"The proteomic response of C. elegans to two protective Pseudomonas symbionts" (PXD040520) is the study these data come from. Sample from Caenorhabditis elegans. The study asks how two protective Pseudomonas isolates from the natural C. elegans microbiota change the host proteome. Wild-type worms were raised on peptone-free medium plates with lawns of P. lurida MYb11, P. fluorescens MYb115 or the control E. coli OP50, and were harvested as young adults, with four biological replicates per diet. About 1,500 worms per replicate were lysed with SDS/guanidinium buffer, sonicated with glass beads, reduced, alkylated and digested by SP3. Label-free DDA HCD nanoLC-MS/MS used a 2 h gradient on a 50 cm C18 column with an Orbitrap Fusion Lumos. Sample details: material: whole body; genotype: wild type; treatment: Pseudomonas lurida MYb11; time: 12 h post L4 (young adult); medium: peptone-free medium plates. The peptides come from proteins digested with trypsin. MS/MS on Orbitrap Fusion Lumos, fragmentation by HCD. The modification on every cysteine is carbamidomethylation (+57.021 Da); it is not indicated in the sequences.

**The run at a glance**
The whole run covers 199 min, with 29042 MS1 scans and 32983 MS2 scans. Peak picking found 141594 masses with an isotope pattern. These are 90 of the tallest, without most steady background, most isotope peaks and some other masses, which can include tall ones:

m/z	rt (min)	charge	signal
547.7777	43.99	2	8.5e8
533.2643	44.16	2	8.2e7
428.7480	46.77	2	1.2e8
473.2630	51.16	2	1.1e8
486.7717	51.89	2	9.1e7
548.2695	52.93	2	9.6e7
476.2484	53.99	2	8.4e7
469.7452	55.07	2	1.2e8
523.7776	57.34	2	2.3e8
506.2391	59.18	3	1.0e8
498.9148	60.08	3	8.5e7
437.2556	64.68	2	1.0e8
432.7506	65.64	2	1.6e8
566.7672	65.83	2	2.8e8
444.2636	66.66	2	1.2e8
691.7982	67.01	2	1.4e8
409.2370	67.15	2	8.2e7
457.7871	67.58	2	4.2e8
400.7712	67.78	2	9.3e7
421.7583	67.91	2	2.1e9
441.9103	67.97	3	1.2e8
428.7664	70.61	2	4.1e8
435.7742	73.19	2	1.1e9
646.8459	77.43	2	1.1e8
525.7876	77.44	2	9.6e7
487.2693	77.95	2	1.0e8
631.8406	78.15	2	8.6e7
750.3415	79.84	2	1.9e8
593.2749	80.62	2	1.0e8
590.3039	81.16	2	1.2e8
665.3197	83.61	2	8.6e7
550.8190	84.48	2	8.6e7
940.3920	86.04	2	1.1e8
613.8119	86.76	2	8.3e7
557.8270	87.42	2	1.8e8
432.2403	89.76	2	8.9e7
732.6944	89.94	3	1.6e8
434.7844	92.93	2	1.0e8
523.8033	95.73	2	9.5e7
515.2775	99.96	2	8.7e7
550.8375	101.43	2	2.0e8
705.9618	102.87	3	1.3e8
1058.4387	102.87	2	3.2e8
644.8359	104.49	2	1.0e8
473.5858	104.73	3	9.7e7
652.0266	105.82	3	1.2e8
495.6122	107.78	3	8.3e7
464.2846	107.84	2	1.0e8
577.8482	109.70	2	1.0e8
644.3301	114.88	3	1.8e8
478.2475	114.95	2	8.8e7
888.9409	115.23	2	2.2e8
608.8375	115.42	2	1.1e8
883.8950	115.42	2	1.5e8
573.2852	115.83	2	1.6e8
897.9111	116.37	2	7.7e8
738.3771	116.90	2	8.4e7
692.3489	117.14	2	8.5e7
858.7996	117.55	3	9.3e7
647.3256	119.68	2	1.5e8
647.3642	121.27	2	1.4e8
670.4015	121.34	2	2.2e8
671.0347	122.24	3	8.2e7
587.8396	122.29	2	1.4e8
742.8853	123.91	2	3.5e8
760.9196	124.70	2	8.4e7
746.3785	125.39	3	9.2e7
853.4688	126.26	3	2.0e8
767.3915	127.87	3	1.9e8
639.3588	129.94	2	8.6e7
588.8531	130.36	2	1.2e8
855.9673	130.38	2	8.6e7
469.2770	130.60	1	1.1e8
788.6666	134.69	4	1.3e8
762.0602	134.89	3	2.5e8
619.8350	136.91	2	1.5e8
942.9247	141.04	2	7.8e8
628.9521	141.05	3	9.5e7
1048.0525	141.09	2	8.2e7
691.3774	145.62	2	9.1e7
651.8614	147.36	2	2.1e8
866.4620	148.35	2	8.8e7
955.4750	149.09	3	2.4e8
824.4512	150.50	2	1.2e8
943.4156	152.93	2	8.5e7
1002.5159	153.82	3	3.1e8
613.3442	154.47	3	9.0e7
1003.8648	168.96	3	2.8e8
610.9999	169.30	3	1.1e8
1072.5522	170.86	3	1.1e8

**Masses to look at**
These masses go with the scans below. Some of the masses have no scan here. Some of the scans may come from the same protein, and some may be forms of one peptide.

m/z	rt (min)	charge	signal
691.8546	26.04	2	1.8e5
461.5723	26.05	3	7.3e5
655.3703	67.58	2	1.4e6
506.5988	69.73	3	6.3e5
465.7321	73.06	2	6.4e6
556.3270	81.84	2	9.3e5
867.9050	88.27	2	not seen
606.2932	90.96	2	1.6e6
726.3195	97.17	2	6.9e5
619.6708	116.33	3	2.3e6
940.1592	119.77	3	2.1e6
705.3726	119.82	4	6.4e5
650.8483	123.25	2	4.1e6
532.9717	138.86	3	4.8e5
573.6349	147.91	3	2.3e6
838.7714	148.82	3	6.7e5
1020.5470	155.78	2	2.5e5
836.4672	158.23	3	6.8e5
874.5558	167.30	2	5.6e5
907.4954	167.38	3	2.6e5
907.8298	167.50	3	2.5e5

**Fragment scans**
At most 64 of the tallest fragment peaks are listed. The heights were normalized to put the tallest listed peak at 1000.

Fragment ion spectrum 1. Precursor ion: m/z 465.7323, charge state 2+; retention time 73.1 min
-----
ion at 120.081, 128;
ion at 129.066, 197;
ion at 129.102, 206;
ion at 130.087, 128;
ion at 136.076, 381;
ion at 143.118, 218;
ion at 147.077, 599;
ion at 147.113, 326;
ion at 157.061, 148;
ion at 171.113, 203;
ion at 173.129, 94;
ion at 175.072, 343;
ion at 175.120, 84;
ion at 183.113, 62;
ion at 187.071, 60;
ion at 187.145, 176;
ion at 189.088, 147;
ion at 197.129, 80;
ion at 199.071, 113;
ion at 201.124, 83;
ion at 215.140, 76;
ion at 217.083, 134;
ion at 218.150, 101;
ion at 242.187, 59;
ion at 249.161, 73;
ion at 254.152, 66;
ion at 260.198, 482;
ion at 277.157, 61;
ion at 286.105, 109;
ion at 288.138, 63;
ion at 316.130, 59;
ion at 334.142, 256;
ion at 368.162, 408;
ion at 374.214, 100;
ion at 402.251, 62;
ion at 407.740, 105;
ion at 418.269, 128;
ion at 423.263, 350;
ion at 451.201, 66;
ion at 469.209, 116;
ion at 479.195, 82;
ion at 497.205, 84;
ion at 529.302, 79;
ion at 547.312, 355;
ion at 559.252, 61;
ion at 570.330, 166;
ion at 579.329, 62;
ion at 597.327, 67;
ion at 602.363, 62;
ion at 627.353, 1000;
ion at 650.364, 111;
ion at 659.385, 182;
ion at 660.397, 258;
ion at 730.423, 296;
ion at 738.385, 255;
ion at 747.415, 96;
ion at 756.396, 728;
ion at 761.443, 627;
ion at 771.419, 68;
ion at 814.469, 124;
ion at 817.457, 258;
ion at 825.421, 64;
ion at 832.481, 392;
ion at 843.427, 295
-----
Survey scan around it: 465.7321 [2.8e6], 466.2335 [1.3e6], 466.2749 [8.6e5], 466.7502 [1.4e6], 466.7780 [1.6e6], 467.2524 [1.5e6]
Leading candidate: SSEGFYLK - 0.99
Annotation: 120.081 Imm-F, 129.102 y1-H2O, 130.087 y1-NH3, 136.076 Imm-Y, 147.077 a2, 147.113 y1, 157.061 b2-H2O, 175.072 b2, 187.071 internal EG, 189.088 internal SE-CO, 199.071 internal SE-H2O, 217.083 internal SE, 242.187 y2-H2O, 260.198 y2, 277.157 y4-NH3 2+, 286.105 b3-H2O, 316.130 internal EGF-H2O, 334.142 internal EGF, 368.162 internal GFY, 423.263 y3, 497.205 internal EGFY, 570.330 y4, 627.353 y5, 738.385 y6-H2O, 756.396 y6, 825.421 y7-H2O, 843.427 y7

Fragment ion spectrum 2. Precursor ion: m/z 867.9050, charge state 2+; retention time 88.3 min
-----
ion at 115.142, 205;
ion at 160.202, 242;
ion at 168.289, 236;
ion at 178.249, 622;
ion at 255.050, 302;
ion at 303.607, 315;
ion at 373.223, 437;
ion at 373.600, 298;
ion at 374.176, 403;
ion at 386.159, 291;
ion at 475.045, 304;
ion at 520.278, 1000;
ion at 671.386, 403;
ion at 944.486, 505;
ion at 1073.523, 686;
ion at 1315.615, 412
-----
Leading candidate: ANSFNQEASDALNPTR - 0.90
Annotation: 373.223 y3, 671.386 y6, 944.486 y9, 1073.523 y10, 1315.615 y12

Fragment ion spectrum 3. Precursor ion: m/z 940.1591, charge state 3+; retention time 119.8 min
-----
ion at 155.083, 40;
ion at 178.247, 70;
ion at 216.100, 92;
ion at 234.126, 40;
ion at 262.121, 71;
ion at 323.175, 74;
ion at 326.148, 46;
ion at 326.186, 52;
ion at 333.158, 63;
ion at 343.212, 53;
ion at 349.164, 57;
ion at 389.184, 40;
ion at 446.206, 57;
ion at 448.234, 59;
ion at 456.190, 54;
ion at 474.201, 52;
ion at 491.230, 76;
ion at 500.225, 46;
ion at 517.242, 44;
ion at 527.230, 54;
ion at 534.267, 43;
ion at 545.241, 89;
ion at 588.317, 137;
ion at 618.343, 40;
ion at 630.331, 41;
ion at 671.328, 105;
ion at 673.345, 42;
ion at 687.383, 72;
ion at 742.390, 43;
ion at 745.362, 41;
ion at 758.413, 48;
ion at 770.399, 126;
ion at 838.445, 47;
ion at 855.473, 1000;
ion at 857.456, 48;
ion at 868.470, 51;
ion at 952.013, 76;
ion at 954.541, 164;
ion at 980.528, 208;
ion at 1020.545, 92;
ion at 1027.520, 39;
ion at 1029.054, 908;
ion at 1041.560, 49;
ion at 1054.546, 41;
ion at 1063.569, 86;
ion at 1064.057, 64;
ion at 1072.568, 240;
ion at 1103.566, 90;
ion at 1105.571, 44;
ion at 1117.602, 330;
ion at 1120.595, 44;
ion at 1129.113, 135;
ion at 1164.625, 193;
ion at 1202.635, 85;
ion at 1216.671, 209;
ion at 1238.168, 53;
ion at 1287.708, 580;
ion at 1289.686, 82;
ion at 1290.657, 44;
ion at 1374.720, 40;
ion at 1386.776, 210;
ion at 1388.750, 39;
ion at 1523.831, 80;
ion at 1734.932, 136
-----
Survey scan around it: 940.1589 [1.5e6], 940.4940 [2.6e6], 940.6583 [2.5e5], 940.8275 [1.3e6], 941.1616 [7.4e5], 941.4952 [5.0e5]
Leading candidate: GATNFALSPGPAPNHVAVYVPAVGSTPAR - 0.99
Annotation: 155.083 internal PG, 216.100 internal TN, 234.126 internal NF-CO, 262.121 internal NF, 323.175 internal PGPA, 326.148 b4-H2O, 326.186 y3-NH3, 333.158 internal NFA, 343.212 y3, 349.164 internal PNH, 448.234 internal PNHV, 474.201 b5-NH3, 491.230 b5, 534.267 internal PGPAPN, 545.241 b6-NH3, 588.317 y6, 687.383 y7, 745.362 b8-NH3, 758.413 y8, 838.445 y9-NH3, 855.473 y9, 952.013 y19 2+, 954.541 y10, 980.528 y20 2+, 1020.545 y21-NH3 2+, 1029.054 y21 2+, 1063.569 y22-H2O 2+, 1064.057 y22-NH3 2+, 1072.568 y22 2+, 1117.602 y11, 1120.595 y23-NH3 2+, 1129.113 y23 2+, 1164.625 y24 2+, 1216.671 y12, 1238.168 y25 2+, 1287.708 y13, 1386.776 y14, 1523.831 y15, 1734.932 y17

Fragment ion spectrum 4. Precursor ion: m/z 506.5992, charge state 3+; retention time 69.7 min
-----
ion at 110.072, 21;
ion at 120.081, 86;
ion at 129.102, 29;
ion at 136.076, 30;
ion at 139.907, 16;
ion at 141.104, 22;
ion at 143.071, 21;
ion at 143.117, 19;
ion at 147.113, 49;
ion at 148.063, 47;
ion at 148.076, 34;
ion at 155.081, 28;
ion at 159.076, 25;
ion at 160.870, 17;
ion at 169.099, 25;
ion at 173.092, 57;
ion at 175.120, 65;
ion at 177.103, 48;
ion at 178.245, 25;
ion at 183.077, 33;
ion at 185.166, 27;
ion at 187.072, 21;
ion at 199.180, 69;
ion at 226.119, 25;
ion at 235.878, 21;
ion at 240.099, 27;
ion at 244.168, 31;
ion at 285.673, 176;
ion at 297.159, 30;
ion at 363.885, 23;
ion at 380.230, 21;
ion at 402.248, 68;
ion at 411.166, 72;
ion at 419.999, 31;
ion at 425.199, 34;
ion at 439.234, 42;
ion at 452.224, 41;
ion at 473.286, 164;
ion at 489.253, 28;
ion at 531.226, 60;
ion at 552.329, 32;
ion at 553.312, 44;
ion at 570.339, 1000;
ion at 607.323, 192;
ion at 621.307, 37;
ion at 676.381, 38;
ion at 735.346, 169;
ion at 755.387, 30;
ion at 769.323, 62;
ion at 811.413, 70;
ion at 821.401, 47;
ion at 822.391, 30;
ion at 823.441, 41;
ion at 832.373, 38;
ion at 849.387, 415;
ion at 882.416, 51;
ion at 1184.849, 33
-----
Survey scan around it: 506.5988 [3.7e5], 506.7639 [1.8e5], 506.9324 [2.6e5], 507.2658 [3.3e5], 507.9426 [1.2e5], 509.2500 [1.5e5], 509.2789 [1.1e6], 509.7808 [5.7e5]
Leading candidate: DASHPLNNVPAGAVR - 0.99
Annotation: 110.072 Imm-H, 141.104 internal PA-CO, 159.076 a2, 169.099 internal PA, 175.120 y1, 187.072 b2, 226.119 internal PAG, 285.673 y6 2+, 297.159 internal PAGA, 402.248 y4, 411.166 b4, 425.199 b8 2+, 439.234 internal PLNN, 473.286 y5, 553.312 y6-NH3, 570.339 y6, 621.307 b6, 735.346 b7, 821.401 a8, 832.373 b8-NH3, 849.387 b8

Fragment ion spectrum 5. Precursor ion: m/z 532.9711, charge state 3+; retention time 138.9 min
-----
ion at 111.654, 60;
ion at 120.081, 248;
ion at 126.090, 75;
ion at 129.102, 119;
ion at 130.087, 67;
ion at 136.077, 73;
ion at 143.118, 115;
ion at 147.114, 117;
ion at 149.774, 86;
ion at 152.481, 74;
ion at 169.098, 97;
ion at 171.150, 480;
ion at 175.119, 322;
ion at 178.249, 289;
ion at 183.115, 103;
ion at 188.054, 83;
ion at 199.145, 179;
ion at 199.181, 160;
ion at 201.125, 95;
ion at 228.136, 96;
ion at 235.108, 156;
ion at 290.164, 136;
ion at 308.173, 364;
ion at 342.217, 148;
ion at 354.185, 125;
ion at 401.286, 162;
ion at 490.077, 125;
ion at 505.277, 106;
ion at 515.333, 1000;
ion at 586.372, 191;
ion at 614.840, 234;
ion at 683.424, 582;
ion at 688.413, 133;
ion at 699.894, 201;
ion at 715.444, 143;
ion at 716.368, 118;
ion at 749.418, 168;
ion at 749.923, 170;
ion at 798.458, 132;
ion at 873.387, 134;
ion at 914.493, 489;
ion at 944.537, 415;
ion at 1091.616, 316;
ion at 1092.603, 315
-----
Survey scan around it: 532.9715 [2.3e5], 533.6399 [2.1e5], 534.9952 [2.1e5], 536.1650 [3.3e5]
Leading candidate: VVGIHFFNPANLIR - 0.99
Annotation: 120.081 Imm-F, 169.098 internal PA, 171.150 a2, 175.119 y1, 199.145 b2, 228.136 internal NL, 308.173 internal GIH, 342.217 y6 2+, 401.286 y3, 515.333 y4, 586.372 y5, 614.840 y10 2+, 683.424 y6, 699.894 y12 2+, 749.418 y13 2+, 749.923 y13 2+ M+1, 914.493 b8, 944.537 y8, 1091.616 y9

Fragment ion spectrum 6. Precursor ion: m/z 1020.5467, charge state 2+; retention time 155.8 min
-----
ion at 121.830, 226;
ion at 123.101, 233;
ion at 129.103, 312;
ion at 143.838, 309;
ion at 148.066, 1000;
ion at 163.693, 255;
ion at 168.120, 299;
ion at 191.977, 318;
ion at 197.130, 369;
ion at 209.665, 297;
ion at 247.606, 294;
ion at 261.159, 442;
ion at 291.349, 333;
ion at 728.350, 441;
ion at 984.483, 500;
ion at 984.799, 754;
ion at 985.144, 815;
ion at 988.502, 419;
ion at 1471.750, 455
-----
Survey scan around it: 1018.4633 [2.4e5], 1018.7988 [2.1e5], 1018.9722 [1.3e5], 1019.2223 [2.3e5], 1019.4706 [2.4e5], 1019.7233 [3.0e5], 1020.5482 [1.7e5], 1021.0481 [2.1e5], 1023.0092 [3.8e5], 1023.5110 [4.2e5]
Leading candidate: GGLVEIEAVAIAGEIEEVKN - 0.60
Annotation: 261.159 y2, 988.502 y9, 1471.750 y14

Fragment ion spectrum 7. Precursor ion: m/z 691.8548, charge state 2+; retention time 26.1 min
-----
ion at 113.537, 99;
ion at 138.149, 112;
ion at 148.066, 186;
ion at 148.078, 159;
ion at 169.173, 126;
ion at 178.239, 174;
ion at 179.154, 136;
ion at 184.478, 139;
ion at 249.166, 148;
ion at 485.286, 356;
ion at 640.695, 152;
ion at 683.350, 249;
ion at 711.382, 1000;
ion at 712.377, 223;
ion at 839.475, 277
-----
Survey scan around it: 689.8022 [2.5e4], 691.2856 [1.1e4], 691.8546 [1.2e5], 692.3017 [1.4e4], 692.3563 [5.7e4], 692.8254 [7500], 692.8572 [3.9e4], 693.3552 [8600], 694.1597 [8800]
Leading candidate: TAENQKPEPNVR - 0.90
Annotation: 485.286 y4, 683.350 prec-NH3 2+, 711.382 y6, 839.475 y7

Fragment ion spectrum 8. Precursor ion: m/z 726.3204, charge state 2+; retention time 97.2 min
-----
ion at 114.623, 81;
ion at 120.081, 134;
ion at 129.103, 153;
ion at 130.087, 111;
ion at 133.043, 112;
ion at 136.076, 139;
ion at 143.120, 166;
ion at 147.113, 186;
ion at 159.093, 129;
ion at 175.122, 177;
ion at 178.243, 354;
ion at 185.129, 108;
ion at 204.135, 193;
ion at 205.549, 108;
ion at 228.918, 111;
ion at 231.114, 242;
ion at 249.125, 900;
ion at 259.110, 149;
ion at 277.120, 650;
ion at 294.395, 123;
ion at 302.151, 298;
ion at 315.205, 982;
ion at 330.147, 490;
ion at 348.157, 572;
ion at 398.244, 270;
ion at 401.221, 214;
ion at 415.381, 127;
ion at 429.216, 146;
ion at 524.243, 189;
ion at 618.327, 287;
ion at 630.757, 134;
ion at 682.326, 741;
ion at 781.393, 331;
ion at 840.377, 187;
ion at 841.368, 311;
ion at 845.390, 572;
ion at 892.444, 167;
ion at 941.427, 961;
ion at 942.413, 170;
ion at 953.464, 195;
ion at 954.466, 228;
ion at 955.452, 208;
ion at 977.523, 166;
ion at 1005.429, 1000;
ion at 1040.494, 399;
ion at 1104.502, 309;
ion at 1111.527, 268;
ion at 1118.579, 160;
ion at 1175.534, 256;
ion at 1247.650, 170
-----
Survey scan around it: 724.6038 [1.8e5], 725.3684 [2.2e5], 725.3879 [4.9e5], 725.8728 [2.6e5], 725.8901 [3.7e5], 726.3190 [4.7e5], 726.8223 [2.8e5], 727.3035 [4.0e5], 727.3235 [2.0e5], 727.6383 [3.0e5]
Leading candidate: EFAVCYGYM[Oxidation]PAK - 0.99
Annotation: 120.081 Imm-F, 129.103 y1-H2O, 130.087 y1-NH3, 133.043 Imm-C(cam), 136.076 Imm-Y, 147.113 y1, 249.125 a2, 259.110 b2-H2O, 277.120 b2, 315.205 y3, 330.147 b3-H2O, 348.157 b3, 398.244 y4-CH4SO, 429.216 b4-H2O, 618.327 y6-CH4SO, 682.326 y6, 781.393 y7-CH4SO, 845.390 y7, 941.427 y8-CH4SO, 1005.429 y8, 1040.494 y9-CH4SO, 1104.502 y9, 1111.527 y10-CH4SO, 1175.534 y10

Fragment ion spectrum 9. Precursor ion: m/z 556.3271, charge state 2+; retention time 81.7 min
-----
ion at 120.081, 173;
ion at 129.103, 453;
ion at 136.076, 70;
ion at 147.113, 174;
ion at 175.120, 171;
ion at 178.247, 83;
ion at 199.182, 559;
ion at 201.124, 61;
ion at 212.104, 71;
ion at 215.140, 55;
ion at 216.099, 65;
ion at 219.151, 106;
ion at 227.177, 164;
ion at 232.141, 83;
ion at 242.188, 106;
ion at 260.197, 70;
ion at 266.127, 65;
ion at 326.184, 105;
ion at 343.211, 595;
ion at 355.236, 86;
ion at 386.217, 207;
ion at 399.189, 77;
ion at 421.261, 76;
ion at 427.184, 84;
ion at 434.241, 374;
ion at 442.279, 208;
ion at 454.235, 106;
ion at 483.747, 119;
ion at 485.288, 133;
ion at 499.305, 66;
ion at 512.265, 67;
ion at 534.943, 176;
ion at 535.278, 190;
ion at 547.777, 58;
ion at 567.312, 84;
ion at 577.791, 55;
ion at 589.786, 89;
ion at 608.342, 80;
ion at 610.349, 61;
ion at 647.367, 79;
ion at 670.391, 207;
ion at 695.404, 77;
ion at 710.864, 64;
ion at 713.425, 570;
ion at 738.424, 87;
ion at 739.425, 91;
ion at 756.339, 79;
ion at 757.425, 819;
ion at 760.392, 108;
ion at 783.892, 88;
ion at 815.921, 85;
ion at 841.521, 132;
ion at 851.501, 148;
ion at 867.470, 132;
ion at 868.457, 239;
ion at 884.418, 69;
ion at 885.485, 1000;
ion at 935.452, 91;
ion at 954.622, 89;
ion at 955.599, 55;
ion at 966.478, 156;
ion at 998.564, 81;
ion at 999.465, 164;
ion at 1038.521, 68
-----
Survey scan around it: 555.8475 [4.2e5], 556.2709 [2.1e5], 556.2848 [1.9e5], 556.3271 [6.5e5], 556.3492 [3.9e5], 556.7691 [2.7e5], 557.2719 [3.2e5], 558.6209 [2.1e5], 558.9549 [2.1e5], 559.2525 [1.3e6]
Leading candidate: IIQSDLVPAR - 0.99
Annotation: 175.120 y1, 199.182 a2, 216.099 internal QS, 227.177 b2, 326.184 y3-NH3, 343.211 y3, 355.236 b3, 434.241 y8-H2O 2+, 442.279 y4, 670.391 y6, 757.425 y7, 867.470 y8-H2O, 868.457 y8-NH3, 885.485 y8, 998.564 y9
Probably co-isolated: GVIKPDQLIK, charge 2, m/z 555.85; its peaks: 147.113 y1, 260.197 y2, 713.425 y6, 738.424 b7, 841.521 y7, 851.501 b8

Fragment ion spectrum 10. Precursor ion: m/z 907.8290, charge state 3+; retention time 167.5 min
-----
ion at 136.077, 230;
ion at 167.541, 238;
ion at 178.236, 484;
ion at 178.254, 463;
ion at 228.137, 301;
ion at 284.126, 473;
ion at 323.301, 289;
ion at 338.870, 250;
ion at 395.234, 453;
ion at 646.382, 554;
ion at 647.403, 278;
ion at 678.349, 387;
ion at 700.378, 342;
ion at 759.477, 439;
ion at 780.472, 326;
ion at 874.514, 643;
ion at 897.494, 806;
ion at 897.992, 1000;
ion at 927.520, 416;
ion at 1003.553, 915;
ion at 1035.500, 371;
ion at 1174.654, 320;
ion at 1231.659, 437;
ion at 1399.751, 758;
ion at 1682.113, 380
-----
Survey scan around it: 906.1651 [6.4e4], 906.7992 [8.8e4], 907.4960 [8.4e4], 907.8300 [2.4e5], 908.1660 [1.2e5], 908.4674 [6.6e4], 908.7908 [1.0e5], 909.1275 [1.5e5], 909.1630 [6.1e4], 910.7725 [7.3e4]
Leading candidate: TTAALVQLEPPLSPADIEDIGTVLTR at M+1 - 0.90
Annotation: 228.137 internal VQ, 284.126 internal PAD, 395.234 internal PPLS, 700.378 y13 2+, 759.477 y7, 780.472 b8-H2O, 874.514 y8, 897.494 y17 2+, 897.992 y17 2+ M+1, 927.520 b9, 1003.553 y9, 1231.659 y11, 1399.751 y13

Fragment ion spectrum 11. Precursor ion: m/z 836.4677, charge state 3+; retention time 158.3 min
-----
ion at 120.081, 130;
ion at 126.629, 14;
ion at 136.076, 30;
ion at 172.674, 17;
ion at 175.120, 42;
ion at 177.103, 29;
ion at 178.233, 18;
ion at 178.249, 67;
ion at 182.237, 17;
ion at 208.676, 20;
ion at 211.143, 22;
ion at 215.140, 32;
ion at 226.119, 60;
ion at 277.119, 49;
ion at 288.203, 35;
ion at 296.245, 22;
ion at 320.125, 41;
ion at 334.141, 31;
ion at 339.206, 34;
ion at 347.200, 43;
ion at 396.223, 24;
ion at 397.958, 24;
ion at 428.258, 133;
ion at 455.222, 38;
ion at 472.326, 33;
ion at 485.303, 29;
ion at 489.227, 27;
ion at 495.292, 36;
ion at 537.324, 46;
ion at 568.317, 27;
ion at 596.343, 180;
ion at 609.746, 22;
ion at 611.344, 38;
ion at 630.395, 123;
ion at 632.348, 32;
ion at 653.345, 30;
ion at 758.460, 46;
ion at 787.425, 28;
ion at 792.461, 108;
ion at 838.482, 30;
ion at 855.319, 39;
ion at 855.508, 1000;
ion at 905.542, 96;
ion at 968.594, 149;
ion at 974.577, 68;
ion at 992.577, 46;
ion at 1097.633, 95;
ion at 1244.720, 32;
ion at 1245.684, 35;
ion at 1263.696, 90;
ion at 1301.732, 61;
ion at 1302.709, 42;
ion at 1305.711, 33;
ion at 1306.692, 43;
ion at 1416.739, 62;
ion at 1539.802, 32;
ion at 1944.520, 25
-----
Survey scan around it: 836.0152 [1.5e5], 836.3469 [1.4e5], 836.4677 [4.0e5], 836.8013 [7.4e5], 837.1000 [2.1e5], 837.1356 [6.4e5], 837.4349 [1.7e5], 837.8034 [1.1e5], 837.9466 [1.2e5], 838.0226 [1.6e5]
Leading candidate: TPLGQVPVLSVDGFEIPQSAAIIR - 0.98
Annotation: 120.081 Imm-F, 175.120 y1, 211.143 internal PL, 226.119 internal PQ, 277.119 internal FE, 288.203 y2, 320.125 internal DGF, 334.141 internal GFE, 339.206 internal IPQ, 396.223 internal PLGQ, 428.258 y8 2+, 472.326 y4, 495.292 internal PLGQV, 596.343 b6, 611.344 internal PVLSVD, 630.395 y6, 758.460 y7, 792.461 b8, 838.482 y8-NH3, 855.508 y8, 905.542 b9, 968.594 y9, 974.577 b10-H2O, 992.577 b10, 1097.633 y10, 1244.720 y11, 1245.684 b13-H2O, 1263.696 b13, 1301.732 y12, 1416.739 y13, 1539.802 b15

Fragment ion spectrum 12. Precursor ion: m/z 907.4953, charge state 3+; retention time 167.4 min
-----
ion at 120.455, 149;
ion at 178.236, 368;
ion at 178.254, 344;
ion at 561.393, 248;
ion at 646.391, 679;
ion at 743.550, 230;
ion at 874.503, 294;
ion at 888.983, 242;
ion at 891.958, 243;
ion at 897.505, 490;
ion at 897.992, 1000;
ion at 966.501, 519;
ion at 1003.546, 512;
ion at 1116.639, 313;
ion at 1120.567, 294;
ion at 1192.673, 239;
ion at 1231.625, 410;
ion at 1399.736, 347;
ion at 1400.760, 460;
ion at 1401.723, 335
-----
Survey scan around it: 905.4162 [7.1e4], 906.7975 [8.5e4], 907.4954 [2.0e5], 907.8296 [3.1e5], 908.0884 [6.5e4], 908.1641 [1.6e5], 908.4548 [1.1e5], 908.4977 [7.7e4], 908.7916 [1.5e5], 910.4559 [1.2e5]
Leading candidate: TTAALVQLEPPLSPADIEDIGTVLTR - 0.60
Annotation: 646.391 y6, 874.503 y8, 888.983 y17-NH3 2+, 1003.546 y9, 1116.639 y10, 1399.736 y13

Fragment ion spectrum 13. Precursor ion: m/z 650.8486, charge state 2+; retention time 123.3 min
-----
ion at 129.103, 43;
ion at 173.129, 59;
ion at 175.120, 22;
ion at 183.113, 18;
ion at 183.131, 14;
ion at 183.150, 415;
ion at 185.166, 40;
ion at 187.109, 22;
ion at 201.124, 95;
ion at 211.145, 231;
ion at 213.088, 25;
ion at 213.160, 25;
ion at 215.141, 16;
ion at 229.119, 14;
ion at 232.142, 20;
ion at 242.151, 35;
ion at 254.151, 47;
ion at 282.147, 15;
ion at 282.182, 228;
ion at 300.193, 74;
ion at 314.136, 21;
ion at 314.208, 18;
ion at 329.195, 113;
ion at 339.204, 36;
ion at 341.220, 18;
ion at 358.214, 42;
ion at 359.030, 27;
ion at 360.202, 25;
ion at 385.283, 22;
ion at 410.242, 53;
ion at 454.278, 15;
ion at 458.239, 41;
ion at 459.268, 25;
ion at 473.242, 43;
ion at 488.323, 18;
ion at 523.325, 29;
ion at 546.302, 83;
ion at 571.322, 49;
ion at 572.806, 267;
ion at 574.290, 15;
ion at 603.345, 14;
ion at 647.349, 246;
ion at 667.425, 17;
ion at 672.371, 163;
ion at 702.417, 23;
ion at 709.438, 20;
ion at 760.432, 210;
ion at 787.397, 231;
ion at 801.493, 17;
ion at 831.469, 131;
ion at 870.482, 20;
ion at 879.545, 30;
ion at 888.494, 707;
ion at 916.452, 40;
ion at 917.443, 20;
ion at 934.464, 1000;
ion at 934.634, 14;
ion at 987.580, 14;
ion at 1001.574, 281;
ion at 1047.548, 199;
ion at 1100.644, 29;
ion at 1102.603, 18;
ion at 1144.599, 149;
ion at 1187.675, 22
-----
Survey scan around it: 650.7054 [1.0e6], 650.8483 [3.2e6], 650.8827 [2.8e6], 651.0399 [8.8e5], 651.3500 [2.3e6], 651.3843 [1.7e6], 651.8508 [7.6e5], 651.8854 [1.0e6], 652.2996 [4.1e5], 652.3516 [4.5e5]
Leading candidate: GVPIFDTIEGPR - 0.99
Annotation: 129.103 a2, 175.120 y1, 254.151 b3, 329.195 y3, 358.214 internal PIF, 458.239 y4, 473.242 internal PIFD, 571.322 y5, 572.806 y10 2+, 574.290 internal PIFDT, 672.371 y6, 787.397 y7, 916.452 y8-H2O, 917.443 y8-NH3, 934.464 y8, 1047.548 y9, 1144.599 y10
Probably co-isolated: LSVLGAITSVQGR, charge 2, m/z 650.88; its peaks: 201.124 b2, 232.142 y2, 300.193 b3, 360.202 y3, 459.268 y4, 546.302 y5, 647.349 y6, 760.432 y7, 831.469 y8, 888.494 y9, 1001.574 y10, 1100.644 y11, 1187.675 y12

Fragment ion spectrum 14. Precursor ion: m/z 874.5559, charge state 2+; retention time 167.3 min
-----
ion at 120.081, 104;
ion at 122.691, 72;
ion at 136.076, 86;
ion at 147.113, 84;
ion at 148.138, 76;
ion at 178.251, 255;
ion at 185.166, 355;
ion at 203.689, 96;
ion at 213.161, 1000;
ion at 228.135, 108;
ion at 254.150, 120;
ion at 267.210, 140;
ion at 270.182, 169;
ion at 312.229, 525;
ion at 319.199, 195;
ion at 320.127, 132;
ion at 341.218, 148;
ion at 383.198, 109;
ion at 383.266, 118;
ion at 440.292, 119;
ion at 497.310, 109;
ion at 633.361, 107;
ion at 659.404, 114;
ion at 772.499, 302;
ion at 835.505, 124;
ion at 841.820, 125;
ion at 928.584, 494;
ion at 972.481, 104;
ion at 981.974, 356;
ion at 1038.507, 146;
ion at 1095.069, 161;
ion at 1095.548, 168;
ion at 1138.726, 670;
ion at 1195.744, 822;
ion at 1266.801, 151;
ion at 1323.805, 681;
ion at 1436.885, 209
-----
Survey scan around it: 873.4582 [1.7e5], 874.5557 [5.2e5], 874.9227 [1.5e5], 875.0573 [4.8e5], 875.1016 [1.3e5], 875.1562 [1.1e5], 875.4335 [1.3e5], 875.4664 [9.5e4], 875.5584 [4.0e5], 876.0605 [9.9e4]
Leading candidate: VLVLGAGPIGVLNLITAK - 0.99
Annotation: 147.113 y1, 185.166 a2, 213.161 b2, 228.135 internal LN, 270.182 internal VLG, 312.229 b3, 319.199 y3, 341.218 internal LNL, 383.266 internal LVLG, 659.404 y6, 772.499 y7, 928.584 y9, 1138.726 y11, 1195.744 y12, 1323.805 y14, 1436.885 y15

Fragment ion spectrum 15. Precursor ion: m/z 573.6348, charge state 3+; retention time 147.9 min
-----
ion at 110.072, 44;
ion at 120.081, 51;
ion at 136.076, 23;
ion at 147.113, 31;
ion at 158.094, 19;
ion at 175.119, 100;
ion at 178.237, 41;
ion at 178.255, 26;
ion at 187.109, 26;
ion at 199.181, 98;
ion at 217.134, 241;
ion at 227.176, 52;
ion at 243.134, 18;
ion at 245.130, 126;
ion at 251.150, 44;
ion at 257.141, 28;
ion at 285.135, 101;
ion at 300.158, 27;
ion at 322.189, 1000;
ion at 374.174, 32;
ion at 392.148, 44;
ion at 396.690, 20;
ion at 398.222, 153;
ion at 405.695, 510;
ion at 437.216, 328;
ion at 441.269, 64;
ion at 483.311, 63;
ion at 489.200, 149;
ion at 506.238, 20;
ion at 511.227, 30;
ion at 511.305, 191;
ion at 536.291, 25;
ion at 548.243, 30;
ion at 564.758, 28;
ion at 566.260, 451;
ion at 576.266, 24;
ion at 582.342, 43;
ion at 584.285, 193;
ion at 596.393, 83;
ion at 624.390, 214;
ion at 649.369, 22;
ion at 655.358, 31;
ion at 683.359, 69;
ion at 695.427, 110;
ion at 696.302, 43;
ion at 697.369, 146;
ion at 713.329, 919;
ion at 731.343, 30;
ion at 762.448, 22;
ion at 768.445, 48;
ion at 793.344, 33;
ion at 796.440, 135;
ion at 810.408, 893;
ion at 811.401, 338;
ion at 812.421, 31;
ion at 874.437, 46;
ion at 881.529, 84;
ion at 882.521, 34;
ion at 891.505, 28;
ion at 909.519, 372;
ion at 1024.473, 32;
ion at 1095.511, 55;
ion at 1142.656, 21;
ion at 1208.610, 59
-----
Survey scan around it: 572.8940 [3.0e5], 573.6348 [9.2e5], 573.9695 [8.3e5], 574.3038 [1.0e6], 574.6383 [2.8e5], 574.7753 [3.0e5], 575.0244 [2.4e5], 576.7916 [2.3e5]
Leading candidate: ILFHLADVPFEDFR - 0.99
Annotation: 110.072 Imm-H, 120.081 Imm-F, 158.094 y1-NH3, 175.119 y1, 199.181 a2, 217.134 internal PF-CO, 227.176 b2, 245.130 internal PF, 251.150 internal HL, 257.141 internal FH-CO, 285.135 internal FH, 300.158 internal LAD, 322.189 y2, 374.174 internal PFE, 392.148 internal FED, 396.690 y6-H2O 2+, 398.222 internal LFH, 405.695 y6 2+, 437.216 y3, 483.311 a4, 489.200 internal PFED, 511.305 b4, 548.243 y4-H2O, 566.260 y4, 596.393 a5, 624.390 b5, 695.427 b6, 696.302 y5-NH3, 713.329 y5, 881.529 a8, 891.505 b8-H2O, 909.519 b8, 1024.473 y8, 1095.511 y9, 1208.610 y10

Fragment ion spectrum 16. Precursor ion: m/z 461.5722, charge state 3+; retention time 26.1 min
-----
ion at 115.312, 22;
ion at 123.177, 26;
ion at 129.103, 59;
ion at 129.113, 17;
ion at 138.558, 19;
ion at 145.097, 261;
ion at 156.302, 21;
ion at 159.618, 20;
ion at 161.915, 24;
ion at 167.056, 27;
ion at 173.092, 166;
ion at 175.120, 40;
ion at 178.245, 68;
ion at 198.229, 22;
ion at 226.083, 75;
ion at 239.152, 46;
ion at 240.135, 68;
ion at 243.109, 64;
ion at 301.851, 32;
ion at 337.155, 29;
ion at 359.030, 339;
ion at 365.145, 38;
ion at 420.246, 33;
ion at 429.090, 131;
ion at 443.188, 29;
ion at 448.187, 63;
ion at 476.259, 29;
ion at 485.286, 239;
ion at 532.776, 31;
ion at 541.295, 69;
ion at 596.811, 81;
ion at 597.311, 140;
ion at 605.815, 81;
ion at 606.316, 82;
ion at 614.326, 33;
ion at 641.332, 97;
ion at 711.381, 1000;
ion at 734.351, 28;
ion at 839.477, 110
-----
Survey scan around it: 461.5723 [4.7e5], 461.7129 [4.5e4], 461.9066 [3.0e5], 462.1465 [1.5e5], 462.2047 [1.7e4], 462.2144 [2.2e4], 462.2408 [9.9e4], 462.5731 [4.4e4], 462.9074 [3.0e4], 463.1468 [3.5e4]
The same neutral mass as scan 7, at another charge and at about the same time. The peaks in common include that scan's y4, y6 and y7.
Leading candidate: TAENQKPEPNVR - 0.99
Annotation: 129.113 Imm-R, 145.097 a2, 173.092 b2, 175.120 y1, 243.109 internal NQ, 420.246 y7 2+, 443.188 internal AENQ, 485.286 y4, 532.776 y9-NH3 2+, 541.295 y9 2+, 596.811 y10-H2O 2+, 597.311 y5-NH3, 605.815 y10 2+, 606.316 y10 2+ M+1, 614.326 y5, 641.332 y11 2+, 711.381 y6, 839.477 y7

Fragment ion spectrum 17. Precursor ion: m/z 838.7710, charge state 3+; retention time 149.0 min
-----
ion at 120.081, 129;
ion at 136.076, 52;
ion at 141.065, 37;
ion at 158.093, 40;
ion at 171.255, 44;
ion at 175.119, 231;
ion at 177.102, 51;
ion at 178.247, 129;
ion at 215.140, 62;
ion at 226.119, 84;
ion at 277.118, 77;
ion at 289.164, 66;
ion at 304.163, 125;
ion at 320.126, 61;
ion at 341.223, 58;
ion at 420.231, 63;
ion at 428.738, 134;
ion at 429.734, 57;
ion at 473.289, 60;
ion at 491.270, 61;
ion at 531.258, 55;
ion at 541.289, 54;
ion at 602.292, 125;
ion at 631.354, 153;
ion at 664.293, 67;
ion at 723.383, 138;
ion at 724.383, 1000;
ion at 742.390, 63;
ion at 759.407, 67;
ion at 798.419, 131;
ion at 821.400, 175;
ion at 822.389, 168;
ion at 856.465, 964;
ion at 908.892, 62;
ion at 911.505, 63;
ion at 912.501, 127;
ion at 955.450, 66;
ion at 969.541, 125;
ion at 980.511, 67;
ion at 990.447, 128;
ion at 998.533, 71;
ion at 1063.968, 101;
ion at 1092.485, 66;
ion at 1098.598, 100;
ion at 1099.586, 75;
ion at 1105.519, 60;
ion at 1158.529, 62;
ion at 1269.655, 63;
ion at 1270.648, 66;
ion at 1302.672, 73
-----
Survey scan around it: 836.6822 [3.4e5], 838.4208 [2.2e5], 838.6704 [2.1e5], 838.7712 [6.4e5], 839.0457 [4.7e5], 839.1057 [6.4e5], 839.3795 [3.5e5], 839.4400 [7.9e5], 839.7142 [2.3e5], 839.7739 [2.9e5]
Leading candidate: TPFGQAPVLSVDGFEIPQSAAINR - 0.99
Annotation: 120.081 Imm-F, 158.093 y1-NH3, 175.119 y1, 226.119 internal PQ, 277.118 internal FE, 289.164 y2, 320.126 internal DGF, 428.738 y8 2+, 473.289 y4, 531.258 b5, 541.289 y10-NH3 2+, 602.292 b6, 631.354 y6, 742.390 y7-NH3, 759.407 y7, 798.419 b8, 856.465 y8, 911.505 b9, 969.541 y9, 980.511 b10-H2O, 998.533 b10, 1098.598 y10, 1269.655 b13, 1270.648 b13 M+1, 1302.672 y12

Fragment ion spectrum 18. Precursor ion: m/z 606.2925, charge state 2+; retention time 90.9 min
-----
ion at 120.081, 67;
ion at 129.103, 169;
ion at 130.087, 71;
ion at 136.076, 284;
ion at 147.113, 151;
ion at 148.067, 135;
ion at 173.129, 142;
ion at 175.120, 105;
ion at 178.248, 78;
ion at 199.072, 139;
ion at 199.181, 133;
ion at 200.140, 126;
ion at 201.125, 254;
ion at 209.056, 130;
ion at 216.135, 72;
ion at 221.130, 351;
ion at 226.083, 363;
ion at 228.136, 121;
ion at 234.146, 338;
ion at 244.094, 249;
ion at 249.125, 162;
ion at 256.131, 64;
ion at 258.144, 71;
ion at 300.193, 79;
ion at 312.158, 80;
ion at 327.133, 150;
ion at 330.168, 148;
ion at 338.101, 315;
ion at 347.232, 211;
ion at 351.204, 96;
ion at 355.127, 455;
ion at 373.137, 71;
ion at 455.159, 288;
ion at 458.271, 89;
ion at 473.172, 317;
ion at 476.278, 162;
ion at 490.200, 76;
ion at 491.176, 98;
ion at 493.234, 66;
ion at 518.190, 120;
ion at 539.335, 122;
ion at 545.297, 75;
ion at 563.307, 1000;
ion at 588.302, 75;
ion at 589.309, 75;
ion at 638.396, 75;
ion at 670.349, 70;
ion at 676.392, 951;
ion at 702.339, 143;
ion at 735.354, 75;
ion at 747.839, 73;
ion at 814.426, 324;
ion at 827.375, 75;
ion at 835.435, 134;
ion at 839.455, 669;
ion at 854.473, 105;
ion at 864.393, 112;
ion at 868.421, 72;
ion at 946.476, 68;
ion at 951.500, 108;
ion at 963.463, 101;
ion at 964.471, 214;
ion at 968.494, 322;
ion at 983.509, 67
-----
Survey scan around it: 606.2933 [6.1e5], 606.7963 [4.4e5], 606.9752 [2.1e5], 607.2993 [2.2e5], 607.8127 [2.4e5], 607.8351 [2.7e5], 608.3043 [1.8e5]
Leading candidate: ENEYLSELSK - 0.99
Annotation: 129.103 y1-H2O, 130.087 y1-NH3, 136.076 Imm-Y, 147.113 y1, 173.129 internal LS-CO, 201.125 internal LS, 216.135 y2-H2O, 226.083 b2-H2O, 234.146 y2, 244.094 b2, 312.158 internal LSE-H2O, 330.168 internal LSE, 347.232 y3, 355.127 b3-H2O, 373.137 b3, 476.278 y4, 493.234 internal EYLS, 518.190 b4-H2O, 545.297 y5-H2O, 563.307 y5, 676.392 y6, 839.455 y7, 968.494 y8

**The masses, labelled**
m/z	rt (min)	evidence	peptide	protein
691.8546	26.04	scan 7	TAENQKPEPNVR	eif-2A
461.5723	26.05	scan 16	TAENQKPEPNVR	eif-2A
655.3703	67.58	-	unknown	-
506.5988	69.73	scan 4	DASHPLNNVPAGAVR	eif-2A
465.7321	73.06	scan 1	SSEGFYLK	eif-2A
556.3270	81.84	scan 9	IIQSDLVPAR	gst-27
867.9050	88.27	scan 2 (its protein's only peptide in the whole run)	ANSFNQEASDALNPTR	gly-4 (rests on one peptide)
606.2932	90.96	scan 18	ENEYLSELSK	eif-2A
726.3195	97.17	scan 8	EFAVCYGYM[Oxidation]PAK	eif-2A
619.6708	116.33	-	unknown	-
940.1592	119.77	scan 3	GATNFALSPGPAPNHVAVYVPAVGSTPAR	eif-2A
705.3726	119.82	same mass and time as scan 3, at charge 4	GATNFALSPGPAPNHVAVYVPAVGSTPAR	eif-2A
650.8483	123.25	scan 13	GVPIFDTIEGPR	eif-2A
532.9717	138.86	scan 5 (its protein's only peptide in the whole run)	VVGIHFFNPANLIR	ech-8 (rests on one peptide)
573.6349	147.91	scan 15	ILFHLADVPFEDFR	gst-27
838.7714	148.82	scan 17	TPFGQAPVLSVDGFEIPQSAAINR	gst-27
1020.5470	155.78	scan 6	GGLVEIEAVAIAGEIEEVKN (uncertain)	C23G10.2, if the peptide is right
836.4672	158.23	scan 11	TPLGQVPVLSVDGFEIPQSAAIIR	a variant or close relative of gst-27
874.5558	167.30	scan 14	VLVLGAGPIGVLNLITAK	Sorbitol dehydrogenase (Q21702)
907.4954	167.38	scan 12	TTAALVQLEPPLSPADIEDIGTVLTR (uncertain)	hpo-27, if the peptide is right
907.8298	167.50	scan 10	TTAALVQLEPPLSPADIEDIGTVLTR at M+1	hpo-27

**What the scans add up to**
- Scans 1, 3, 4, 7, 8, 13, 16 and 18: 7 peptides of Eukaryotic translation initiation factor 2A (eif-2A, Q19052). These scans cover residues 11-18, 104-115, 174-202, 290-301, 309-320, 447-461 and 558-567 of its 570 residues.
- Scans 9, 11, 15 and 17: 4 peptides of glutathione transferase (gst-27, Q9NAB3) or of its close relatives.